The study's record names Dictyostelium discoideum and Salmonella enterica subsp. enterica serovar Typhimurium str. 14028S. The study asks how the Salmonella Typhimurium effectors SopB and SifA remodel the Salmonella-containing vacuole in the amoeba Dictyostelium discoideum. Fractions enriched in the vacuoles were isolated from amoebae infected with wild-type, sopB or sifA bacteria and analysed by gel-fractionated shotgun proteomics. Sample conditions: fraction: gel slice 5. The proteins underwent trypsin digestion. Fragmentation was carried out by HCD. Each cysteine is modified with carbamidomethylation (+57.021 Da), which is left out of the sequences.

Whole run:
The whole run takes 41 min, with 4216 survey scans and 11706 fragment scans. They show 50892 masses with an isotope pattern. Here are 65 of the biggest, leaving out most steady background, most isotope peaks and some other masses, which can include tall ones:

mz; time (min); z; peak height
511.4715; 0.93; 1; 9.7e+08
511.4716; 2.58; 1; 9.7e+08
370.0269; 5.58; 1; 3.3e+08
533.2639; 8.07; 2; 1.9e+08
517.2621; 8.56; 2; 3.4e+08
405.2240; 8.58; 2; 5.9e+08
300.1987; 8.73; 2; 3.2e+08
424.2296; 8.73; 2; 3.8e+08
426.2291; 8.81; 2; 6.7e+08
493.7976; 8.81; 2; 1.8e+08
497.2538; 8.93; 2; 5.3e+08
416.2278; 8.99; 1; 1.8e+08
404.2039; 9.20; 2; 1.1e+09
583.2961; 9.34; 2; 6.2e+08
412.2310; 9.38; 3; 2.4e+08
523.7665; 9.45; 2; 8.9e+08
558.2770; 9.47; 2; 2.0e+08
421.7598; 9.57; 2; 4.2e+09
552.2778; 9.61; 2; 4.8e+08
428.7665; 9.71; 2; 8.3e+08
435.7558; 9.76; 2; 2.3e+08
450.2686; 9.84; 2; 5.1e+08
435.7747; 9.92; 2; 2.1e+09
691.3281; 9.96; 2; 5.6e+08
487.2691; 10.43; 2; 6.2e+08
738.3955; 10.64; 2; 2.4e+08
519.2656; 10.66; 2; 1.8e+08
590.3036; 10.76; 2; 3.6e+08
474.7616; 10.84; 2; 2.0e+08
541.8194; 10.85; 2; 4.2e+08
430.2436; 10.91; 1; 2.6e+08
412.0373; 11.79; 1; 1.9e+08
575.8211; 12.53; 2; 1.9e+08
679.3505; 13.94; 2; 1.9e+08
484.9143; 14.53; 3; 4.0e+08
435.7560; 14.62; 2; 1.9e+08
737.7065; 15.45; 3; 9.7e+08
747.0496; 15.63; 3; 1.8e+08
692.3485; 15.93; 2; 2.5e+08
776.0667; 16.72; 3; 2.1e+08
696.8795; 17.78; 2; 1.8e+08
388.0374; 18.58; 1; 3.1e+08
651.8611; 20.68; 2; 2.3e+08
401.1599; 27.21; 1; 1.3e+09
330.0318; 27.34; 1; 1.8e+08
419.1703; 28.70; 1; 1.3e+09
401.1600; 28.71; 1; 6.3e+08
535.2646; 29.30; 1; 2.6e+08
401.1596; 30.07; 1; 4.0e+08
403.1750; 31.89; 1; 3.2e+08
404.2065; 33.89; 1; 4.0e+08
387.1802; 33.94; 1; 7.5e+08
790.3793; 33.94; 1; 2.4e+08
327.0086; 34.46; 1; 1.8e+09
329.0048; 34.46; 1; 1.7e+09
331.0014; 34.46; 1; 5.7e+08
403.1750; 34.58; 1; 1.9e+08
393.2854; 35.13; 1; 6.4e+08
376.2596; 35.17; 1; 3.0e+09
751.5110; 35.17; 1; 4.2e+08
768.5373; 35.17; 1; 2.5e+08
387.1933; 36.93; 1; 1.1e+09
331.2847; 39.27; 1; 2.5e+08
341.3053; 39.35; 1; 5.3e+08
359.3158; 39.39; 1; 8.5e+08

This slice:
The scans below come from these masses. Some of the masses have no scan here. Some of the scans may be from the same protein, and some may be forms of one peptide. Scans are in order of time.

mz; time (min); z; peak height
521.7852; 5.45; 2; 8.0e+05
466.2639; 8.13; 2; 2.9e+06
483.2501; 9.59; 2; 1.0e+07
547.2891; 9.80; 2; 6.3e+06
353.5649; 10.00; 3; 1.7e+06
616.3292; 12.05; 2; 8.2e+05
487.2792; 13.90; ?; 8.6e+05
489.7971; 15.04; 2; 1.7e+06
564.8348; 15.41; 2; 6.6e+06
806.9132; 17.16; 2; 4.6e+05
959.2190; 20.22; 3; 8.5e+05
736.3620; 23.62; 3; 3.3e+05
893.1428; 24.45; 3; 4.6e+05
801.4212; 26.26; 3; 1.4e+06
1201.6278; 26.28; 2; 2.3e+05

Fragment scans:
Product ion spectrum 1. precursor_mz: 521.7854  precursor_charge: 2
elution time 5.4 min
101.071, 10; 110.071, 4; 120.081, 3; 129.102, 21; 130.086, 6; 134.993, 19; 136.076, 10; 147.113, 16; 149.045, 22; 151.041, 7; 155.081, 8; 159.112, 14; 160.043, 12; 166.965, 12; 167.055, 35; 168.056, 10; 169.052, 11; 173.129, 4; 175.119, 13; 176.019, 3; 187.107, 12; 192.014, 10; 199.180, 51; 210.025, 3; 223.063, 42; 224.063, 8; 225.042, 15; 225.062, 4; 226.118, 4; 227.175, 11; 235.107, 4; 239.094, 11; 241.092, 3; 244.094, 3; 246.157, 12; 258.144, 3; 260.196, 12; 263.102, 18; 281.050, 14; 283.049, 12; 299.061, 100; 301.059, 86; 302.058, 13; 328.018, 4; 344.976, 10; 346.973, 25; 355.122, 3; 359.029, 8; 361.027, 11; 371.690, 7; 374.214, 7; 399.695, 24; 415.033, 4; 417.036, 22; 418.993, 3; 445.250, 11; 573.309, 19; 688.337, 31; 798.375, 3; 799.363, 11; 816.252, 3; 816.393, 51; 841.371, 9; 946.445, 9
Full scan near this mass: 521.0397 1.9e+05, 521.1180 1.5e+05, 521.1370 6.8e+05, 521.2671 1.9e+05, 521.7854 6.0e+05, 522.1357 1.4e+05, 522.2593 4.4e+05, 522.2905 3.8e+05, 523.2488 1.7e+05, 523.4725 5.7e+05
Peak assignments: immonium Q = 101.071, y1 = 175.119, a2 = 199.180, b2 = 227.175, y2 = 246.157, y3 = 374.214, y7-H2O(2+) = 399.695, y4 = 445.250, y5 = 573.309, y6 = 688.337, y7-NH3 = 799.363, y7 = 816.393
Rank 1: LIQDQAQAR
P(correct): 0.99
Source protein: Large ribosomal subunit protein eL19 (rpl19, P14329)

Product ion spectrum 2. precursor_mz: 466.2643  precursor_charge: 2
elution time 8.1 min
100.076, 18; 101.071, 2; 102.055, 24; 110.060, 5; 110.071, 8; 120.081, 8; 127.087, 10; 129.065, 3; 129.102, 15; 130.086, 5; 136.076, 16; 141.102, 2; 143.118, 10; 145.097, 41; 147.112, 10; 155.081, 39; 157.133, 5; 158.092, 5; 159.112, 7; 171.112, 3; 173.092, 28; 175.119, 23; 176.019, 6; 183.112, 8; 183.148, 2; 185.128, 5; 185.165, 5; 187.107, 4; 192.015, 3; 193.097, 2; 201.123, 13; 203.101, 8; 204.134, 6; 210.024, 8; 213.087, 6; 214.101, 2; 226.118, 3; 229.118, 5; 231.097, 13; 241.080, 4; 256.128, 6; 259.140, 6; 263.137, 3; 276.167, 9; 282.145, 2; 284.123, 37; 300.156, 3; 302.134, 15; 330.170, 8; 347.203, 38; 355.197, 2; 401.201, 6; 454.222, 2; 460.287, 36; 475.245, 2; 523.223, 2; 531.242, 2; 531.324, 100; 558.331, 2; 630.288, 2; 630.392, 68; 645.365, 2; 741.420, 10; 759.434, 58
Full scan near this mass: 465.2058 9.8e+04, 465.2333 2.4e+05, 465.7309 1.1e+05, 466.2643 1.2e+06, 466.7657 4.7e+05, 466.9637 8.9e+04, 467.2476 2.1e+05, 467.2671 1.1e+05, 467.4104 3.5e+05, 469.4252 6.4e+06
Peak assignments: immonium E = 102.055, VA-CO internal = 143.118, a2 = 145.097, b2-H2O = 155.081, AL-CO internal = 157.133, y1-NH3 = 158.092, VA internal = 171.112, b2 = 173.092, y1 = 175.119, AL internal = 185.128, EV-CO internal = 201.123, TE-CO internal = 203.101, TE-H2O internal = 213.087, EV internal = 229.118, TE internal = 231.097, y2-NH3 = 259.140, y2 = 276.167, EVA-H2O internal = 282.145, b3-H2O = 284.123, EVA internal = 300.156, b3 = 302.134, y3 = 347.203, b4 = 401.201, y4 = 460.287, y5 = 531.324, y6 = 630.392, y7-H2O = 741.420, y7 = 759.434
Rank 1: ATEVALATR
P(correct): 0.99
Source protein: Elongation factor 2 (efbA, P15112)

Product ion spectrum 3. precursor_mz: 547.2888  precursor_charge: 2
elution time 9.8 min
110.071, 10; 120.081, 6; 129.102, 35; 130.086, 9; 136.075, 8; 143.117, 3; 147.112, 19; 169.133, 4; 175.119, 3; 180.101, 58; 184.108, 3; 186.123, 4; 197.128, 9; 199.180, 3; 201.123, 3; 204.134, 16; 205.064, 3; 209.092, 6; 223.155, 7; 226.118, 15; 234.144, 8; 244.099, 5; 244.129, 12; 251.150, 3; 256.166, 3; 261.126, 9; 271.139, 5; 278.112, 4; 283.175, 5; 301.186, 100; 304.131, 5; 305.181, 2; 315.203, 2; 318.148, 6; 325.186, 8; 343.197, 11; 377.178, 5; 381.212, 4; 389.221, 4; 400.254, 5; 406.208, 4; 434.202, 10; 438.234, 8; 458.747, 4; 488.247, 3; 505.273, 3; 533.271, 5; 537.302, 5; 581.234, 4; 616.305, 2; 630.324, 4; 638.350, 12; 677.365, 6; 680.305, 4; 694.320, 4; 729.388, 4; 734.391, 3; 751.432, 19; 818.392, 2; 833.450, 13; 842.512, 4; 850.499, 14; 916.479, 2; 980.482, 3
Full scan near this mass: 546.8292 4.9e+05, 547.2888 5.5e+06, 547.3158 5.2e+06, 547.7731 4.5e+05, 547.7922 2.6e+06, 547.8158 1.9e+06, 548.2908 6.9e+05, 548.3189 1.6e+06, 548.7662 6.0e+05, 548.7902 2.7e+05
Peak assignments: y1-H2O = 129.102, y1-NH3 = 130.086, immonium Y = 136.075, y1 = 147.112, y2-H2O = 186.123, b2-CH4SO = 197.128, y2 = 204.134, b2 = 261.126, GVN internal = 271.139, y3-H2O = 283.175, y3 = 301.186, M(ox)GV internal = 304.131, b3 = 318.148, VNY internal = 377.178, y4 = 400.254, GVNY internal = 434.202, b6-CH4SO = 630.324, y6 = 677.365, b6 = 694.320, b7-CH4SO = 729.388, y8 = 833.450, y9 = 980.482
Rank 1: IM(ox)GVNYVPGK
P(correct): 0.99
Source protein: Elongation factor 2 (efbA, P15112)
Likely co-fragmented peptide: DKVITVGFSK/2 at m/z 547.32, with y2 = 234.144, b2 = 244.129, b3 = 343.197, y3 = 381.212, y4 = 438.234, y5 = 537.302, y6 = 638.350, y7 = 751.432, y8 = 850.499

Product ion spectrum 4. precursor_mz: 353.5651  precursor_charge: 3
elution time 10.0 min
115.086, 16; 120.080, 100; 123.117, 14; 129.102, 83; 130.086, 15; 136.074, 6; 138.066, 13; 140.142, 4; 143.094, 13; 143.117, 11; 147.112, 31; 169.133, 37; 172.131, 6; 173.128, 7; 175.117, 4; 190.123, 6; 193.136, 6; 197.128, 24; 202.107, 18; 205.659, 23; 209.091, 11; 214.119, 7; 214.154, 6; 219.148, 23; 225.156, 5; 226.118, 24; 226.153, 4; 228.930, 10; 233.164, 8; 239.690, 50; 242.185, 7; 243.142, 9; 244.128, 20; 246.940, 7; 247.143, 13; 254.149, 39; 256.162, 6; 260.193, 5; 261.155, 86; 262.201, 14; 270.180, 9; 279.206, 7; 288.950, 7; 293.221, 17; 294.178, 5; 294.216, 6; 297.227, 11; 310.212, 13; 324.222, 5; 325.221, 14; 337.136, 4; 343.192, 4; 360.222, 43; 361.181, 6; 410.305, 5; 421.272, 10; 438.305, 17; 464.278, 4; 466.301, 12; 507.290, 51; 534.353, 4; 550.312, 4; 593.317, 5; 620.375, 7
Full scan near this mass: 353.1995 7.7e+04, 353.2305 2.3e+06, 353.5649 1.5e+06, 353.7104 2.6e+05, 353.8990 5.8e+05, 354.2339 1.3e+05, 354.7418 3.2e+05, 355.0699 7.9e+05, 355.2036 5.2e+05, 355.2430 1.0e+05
Peak assignments: immonium F = 120.080, y1-H2O = 129.102, y1-NH3 = 130.086, y1 = 147.112, PV-CO internal = 169.133, PV internal = 197.128, VN internal = 214.119, FV-CO internal = 219.148, b2-NH3 = 225.156, KP internal = 226.153, b2 = 242.185, y2-H2O = 243.142, y2-NH3 = 244.128, FV internal = 247.143, y4(2+) = 254.149, y2 = 261.155, PVL internal = 310.212, KPV internal = 325.221, y3-NH3 = 343.192, y3 = 360.222, b4 = 438.305, y4 = 507.290, y5 = 620.375
Rank 1: IKPVLFVNK via the M+1 peak
P(correct): 0.99
Source protein: Elongation factor 2 (efbA, P15112)

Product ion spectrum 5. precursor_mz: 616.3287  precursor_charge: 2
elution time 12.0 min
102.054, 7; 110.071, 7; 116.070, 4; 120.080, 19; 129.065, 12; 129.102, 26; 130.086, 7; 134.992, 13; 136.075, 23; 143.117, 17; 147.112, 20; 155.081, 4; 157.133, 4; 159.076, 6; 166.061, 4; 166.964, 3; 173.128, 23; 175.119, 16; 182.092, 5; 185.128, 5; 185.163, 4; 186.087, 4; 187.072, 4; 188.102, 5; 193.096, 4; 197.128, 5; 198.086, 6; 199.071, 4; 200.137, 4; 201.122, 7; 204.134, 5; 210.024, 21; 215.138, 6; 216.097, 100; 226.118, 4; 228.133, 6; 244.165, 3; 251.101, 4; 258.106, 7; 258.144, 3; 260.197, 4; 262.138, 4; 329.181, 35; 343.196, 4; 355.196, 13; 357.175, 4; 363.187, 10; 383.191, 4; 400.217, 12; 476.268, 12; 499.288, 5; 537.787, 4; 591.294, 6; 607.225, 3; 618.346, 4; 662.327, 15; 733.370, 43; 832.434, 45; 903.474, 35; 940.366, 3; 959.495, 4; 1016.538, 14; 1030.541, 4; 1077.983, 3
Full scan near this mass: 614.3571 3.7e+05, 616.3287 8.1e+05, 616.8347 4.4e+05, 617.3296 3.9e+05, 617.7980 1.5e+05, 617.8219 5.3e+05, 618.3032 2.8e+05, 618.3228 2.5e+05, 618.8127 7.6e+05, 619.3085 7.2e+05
Peak assignments: y1-H2O = 129.102, y1-NH3 = 130.086, y1 = 147.112, LA-CO internal = 157.133, AD-CO internal = 159.076, LA internal = 185.128, AD internal = 187.072, a2 = 188.102, LT-H2O internal = 197.128, b2-H2O = 198.086, b2-NH3 = 199.071, NL-CO internal = 200.137, LT internal = 215.138, b2 = 216.097, NL internal = 228.133, AAD internal = 258.106, y2 = 262.138, b3 = 329.181, VAAD internal = 357.175, y3 = 363.187, b4-NH3 = 383.191, b4 = 400.217, y4 = 476.268, b5 = 499.288, y5 = 591.294, y6 = 662.327, y7 = 733.370, y8 = 832.434, y9 = 903.474
Rank 1: TNLAVAADLTDK
P(correct): 0.99
Source protein: Uridine 5'-monophosphate synthase (pyr56, P09556)

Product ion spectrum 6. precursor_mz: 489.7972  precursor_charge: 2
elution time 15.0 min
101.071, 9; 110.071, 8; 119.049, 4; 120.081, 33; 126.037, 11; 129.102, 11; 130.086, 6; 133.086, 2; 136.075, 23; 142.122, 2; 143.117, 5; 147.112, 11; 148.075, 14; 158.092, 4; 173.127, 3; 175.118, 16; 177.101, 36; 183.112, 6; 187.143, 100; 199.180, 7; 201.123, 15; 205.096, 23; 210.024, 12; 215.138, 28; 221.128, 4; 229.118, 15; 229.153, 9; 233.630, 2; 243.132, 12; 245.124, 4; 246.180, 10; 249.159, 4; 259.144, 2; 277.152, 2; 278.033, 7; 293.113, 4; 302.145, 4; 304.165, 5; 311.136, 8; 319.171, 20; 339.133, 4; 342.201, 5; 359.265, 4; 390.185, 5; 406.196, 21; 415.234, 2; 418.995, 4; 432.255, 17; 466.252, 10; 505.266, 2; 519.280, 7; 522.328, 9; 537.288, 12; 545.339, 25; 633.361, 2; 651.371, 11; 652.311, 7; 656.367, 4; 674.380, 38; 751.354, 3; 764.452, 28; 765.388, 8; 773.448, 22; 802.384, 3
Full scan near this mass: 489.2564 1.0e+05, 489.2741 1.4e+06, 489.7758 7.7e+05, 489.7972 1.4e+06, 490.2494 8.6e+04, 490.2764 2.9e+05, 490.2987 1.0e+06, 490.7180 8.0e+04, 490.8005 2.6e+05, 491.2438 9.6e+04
Peak assignments: y1-H2O = 129.102, y1-NH3 = 130.086, immonium Y = 136.075, y1 = 147.112, a2 = 187.143, b2 = 215.138, y2-NH3 = 229.153, y2 = 246.180, y3 = 359.265, IEY internal = 406.196, EYIV internal = 505.266, LIEY internal = 519.280, y4 = 522.328, y5-H2O = 633.361, y5 = 651.371, y6 = 764.452
Rank 1: TLIEYIVK
P(correct): 0.99
Source protein: Large ribosomal subunit protein eL19 (rpl19, P14329)

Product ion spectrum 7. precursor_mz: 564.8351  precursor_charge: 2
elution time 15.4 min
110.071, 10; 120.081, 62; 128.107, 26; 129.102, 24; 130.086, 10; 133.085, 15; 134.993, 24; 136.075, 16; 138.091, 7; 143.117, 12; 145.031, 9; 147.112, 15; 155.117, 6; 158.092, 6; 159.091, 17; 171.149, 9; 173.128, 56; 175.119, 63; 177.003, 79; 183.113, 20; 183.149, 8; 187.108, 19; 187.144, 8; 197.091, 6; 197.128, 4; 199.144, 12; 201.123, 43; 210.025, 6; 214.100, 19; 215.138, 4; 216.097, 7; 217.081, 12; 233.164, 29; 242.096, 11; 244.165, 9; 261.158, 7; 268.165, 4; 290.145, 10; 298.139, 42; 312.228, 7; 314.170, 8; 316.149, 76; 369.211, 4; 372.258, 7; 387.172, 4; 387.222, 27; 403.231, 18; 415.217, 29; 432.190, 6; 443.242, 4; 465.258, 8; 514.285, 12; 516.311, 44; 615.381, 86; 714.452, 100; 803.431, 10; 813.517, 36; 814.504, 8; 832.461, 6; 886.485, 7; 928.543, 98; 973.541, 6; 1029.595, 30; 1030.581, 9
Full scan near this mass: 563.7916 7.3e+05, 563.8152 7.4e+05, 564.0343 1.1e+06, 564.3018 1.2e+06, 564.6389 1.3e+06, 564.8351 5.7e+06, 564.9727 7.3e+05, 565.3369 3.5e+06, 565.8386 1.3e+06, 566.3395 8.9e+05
Peak assignments: y1-NH3 = 158.092, VV-CO internal = 171.149, a2 = 173.128, y1 = 175.119, b2-H2O = 183.113, VV internal = 199.144, b2 = 201.123, TD internal = 217.081, y2 = 290.145, b3-H2O = 298.139, VVL internal = 312.228, DVV internal = 314.170, b3 = 316.149, a4 = 387.222, y3 = 403.231, b4 = 415.217, b5 = 514.285, y4 = 516.311, y5 = 615.381, y6 = 714.452, y7 = 813.517, y8 = 928.543, y9 = 1029.595
Rank 1: VTDVVVLLDR
P(correct): 0.99
Source protein: Uridine 5'-monophosphate synthase (pyr56, P09556)

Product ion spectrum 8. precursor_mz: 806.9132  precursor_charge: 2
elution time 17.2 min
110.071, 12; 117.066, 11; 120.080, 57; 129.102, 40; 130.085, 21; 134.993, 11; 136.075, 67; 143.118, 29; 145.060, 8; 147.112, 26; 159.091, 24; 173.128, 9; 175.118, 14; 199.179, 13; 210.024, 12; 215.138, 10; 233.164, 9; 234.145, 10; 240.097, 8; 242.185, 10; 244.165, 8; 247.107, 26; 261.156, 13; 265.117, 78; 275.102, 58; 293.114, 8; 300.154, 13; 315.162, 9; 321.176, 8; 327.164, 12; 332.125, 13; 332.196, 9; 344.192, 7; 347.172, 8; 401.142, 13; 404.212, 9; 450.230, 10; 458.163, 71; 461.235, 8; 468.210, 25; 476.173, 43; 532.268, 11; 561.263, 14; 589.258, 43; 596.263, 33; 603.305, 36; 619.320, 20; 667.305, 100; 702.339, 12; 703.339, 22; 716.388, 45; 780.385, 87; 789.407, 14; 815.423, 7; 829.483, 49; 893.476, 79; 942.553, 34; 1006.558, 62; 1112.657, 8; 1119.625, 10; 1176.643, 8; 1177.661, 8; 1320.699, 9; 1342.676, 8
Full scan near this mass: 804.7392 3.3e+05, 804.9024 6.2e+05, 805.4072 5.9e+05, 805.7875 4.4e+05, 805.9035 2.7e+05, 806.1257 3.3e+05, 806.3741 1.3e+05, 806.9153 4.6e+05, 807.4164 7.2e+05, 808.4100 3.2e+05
Peak assignments: GS-CO internal = 117.066, y1-H2O = 129.102, y1-NH3 = 130.085, immonium Y = 136.075, GS internal = 145.060, y1 = 147.112, y2 = 234.145, a2 = 265.117, b2-H2O = 275.102, b2 = 293.114, GSGL internal = 315.162, y3 = 321.176, b3-H2O = 332.125, y4-CH4SO = 404.212, y4 = 468.210, b5-H2O = 476.173, y5-CH4SO = 532.268, b6-H2O = 589.258, y5 = 596.263, y6-CH4SO = 603.305, y6 = 667.305, b7-H2O = 702.339, y7-CH4SO = 716.388, y7 = 780.385, b8-H2O = 815.423, y8 = 893.476, y9-CH4SO = 942.553, y9 = 1006.558, y11-CH4SO = 1112.657, y10 = 1119.625, y11 = 1176.643, y13 = 1320.699
Rank 1: EYGSGLLLLAQM(ox)SSK
P(correct): 0.99
Source protein: Uridine 5'-monophosphate synthase (pyr56, P09556)

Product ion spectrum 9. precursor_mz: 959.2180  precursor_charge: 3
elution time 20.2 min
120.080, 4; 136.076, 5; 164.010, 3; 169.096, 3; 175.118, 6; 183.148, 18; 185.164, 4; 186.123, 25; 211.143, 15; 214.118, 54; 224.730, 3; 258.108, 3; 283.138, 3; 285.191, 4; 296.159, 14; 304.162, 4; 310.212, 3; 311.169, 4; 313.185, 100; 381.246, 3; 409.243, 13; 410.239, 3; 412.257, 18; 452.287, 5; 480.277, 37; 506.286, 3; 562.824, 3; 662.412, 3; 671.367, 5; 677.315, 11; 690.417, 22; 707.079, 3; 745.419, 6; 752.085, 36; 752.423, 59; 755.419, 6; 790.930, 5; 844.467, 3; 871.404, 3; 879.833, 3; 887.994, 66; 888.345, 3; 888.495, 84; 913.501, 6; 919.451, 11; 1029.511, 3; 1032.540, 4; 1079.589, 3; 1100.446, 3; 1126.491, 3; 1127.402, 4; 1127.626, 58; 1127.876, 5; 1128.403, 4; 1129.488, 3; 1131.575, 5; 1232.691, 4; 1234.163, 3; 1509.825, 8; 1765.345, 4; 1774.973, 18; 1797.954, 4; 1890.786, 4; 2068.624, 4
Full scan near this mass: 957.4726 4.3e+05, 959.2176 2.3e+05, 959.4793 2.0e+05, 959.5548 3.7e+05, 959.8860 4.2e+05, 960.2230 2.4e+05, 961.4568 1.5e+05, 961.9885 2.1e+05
Peak assignments: immonium F = 120.080, AP internal = 169.096, y1 = 175.118, PL-CO internal = 183.148, a2 = 186.123, PL internal = 211.143, b2 = 214.118, a3 = 285.191, b3-NH3 = 296.159, y2 = 304.162, VPL internal = 310.212, b3 = 313.185, APIV internal = 381.246, LPPT internal = 409.243, b4 = 412.257, PPTLA internal = 480.277, y11(2+) = 671.367, y5 = 677.315, y13(2+) = 755.419, y14(2+) = 790.930, y16(2+) = 887.994, y16(2+) isotope = 888.495, y7 = 919.451, y8 = 1032.540, y21(2+) = 1127.626, y23(2+) = 1232.691, y13 = 1509.825, y16 = 1774.973
Rank 1: NVVVPLPPTLAPPAPAPIVINKPFEER
P(correct): 0.99
Source protein: Uridine 5'-monophosphate synthase (pyr56, P09556)

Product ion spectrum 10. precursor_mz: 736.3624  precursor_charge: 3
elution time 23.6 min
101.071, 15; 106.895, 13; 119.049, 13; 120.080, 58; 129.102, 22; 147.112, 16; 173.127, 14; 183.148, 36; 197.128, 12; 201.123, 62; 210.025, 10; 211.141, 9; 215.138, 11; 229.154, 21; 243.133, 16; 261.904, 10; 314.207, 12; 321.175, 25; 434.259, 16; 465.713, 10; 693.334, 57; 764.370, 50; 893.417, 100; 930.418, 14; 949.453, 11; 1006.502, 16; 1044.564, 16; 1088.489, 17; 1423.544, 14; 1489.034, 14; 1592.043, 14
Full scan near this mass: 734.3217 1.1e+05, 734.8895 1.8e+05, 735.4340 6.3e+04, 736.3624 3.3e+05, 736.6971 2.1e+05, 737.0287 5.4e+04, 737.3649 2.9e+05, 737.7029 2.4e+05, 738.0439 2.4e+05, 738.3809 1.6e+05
Peak assignments: immonium Q = 101.071, y1-H2O = 129.102, y1 = 147.112, IS-CO internal = 173.127, PI-CO internal = 183.148, IS internal = 201.123, PI internal = 211.141, EL-CO internal = 215.138, EL internal = 243.133, y3 = 321.175, y4 = 434.259, y7 = 693.334, y8 = 764.370, y9 = 893.417, y10 = 1006.502, b10 = 1088.489
Rank 1: ASPISM(ox)ELQDLIEAGSDISSK
P(correct): 0.90
Source protein: Elongation factor 2 (efbA, P15112)

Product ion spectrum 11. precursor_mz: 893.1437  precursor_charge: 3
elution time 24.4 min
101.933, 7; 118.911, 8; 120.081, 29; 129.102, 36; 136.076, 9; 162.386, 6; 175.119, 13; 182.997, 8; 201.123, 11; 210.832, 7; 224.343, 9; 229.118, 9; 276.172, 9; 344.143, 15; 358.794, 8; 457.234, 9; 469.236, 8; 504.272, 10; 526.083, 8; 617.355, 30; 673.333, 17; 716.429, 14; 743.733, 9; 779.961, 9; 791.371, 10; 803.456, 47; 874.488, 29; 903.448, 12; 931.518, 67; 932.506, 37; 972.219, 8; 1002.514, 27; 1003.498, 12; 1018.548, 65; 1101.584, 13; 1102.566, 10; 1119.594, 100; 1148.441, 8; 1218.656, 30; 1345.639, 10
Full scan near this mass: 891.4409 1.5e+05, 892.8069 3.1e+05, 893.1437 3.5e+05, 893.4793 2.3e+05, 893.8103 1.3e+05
Peak assignments: immonium F = 120.081, y1 = 175.119, VT internal = 201.123, VE internal = 229.118, b2 = 276.172, VED internal = 344.143, y4 = 504.272, y5 = 617.355, b12(2+) = 673.333, y6 = 716.429, y7 = 803.456, y8 = 874.488, b8 = 903.448, y9 = 931.518, b9 = 1002.514, y10 = 1018.548, b10 = 1101.584, y11-NH3 = 1102.566, y11 = 1119.594, y12 = 1218.656, b12 = 1345.639
Rank 1: FKEGDNVLVVEDLVTSGASVLETVR via the M+1 peak
P(correct): 0.99
Source protein: Uridine 5'-monophosphate synthase (pyr56, P09556)

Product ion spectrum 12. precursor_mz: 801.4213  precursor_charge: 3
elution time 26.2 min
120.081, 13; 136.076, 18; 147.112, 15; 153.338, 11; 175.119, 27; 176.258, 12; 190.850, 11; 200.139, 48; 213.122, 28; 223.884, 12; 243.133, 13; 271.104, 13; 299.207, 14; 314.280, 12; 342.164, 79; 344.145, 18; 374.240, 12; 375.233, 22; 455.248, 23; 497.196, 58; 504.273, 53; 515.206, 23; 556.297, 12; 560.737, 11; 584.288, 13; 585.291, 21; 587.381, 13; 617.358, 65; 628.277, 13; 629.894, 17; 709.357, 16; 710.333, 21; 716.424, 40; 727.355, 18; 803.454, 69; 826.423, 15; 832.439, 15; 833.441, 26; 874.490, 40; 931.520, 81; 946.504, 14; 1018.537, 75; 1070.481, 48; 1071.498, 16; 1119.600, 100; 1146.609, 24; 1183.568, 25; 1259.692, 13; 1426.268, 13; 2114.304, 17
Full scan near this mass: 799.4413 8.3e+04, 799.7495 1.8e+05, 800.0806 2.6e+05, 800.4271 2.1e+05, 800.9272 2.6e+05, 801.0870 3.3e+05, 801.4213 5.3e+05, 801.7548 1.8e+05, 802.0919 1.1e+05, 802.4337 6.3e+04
Peak assignments: y1 = 175.119, LE internal = 243.133, VED internal = 344.145, y3 = 375.233, b5-H2O = 497.196, y4 = 504.273, b5 = 515.206, y5 = 617.358, b6 = 628.277, b7-H2O = 709.357, b7-NH3 = 710.333, y6 = 716.424, b7 = 727.355, y7 = 803.454, b8 = 826.423, y8 = 874.490, y9 = 931.520, y10 = 1018.537, b10 = 1070.481, y11 = 1119.600, b11 = 1183.568
Rank 1: EGDNVLVVEDLVTSGASVLETVR via the M+1 peak
P(correct): 0.99
Source protein: Uridine 5'-monophosphate synthase (pyr56, P09556)

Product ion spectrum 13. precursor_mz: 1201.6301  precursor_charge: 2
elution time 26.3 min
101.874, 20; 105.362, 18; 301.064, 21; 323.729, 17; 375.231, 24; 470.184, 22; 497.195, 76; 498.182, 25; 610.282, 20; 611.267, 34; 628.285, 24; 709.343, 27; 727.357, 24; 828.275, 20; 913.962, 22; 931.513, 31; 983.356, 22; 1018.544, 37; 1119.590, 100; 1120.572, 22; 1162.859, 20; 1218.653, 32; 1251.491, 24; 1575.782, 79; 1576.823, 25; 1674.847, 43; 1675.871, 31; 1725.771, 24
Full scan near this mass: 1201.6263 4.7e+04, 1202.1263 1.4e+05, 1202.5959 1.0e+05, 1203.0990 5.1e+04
Peak assignments: y3 = 375.231, b5-H2O = 497.195, b5-NH3 = 498.182, b6-H2O = 610.282, b6-NH3 = 611.267, b6 = 628.285, b7-H2O = 709.343, b7 = 727.357, y9 = 931.513, y10 = 1018.544, y11 = 1119.590, y12 = 1218.653
Rank 1: EGDNVLVVEDLVTSGASVLETVR via the M+1 peak
P(correct): 0.90
Source protein: Uridine 5'-monophosphate synthase (pyr56, P09556)

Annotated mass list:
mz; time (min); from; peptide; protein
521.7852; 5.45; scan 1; LIQDQAQAR; rpl19
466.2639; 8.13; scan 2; ATEVALATR; efbA
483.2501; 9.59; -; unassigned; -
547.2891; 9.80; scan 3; IM(ox)GVNYVPGK; efbA
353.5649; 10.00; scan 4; IKPVLFVNK via the M+1 peak; efbA
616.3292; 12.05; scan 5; TNLAVAADLTDK; pyr56
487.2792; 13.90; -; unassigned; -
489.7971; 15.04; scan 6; TLIEYIVK; rpl19
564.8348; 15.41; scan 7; VTDVVVLLDR; pyr56
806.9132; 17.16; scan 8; EYGSGLLLLAQM(ox)SSK; pyr56
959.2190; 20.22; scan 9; NVVVPLPPTLAPPAPAPIVINKPFEER; pyr56
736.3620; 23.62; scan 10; ASPISM(ox)ELQDLIEAGSDISSK; efbA
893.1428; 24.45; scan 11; FKEGDNVLVVEDLVTSGASVLETVR via the M+1 peak; pyr56
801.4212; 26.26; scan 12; EGDNVLVVEDLVTSGASVLETVR via the M+1 peak; pyr56
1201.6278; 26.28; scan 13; EGDNVLVVEDLVTSGASVLETVR via the M+1 peak; pyr56

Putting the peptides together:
- Scans 1 and 6: 2 peptides of Large ribosomal subunit protein eL19 (rpl19, P14329). These scans cover residues 137-144 and 154-162 of its 186 residues.
- Scans 2, 3, 4 and 10: 4 peptides of Elongation factor 2 (efbA, P15112). These scans cover residues 149-157, 411-420, 588-608 and 812-820 of its 839 residues.
- Scans 5, 7, 8, 9, 11, 12 and 13: 6 peptides of Uridine 5'-monophosphate synthase (pyr56, P09556). These scans cover residues 111-135, 144-153, 204-230, 251-262 and 359-373 of its 478 residues.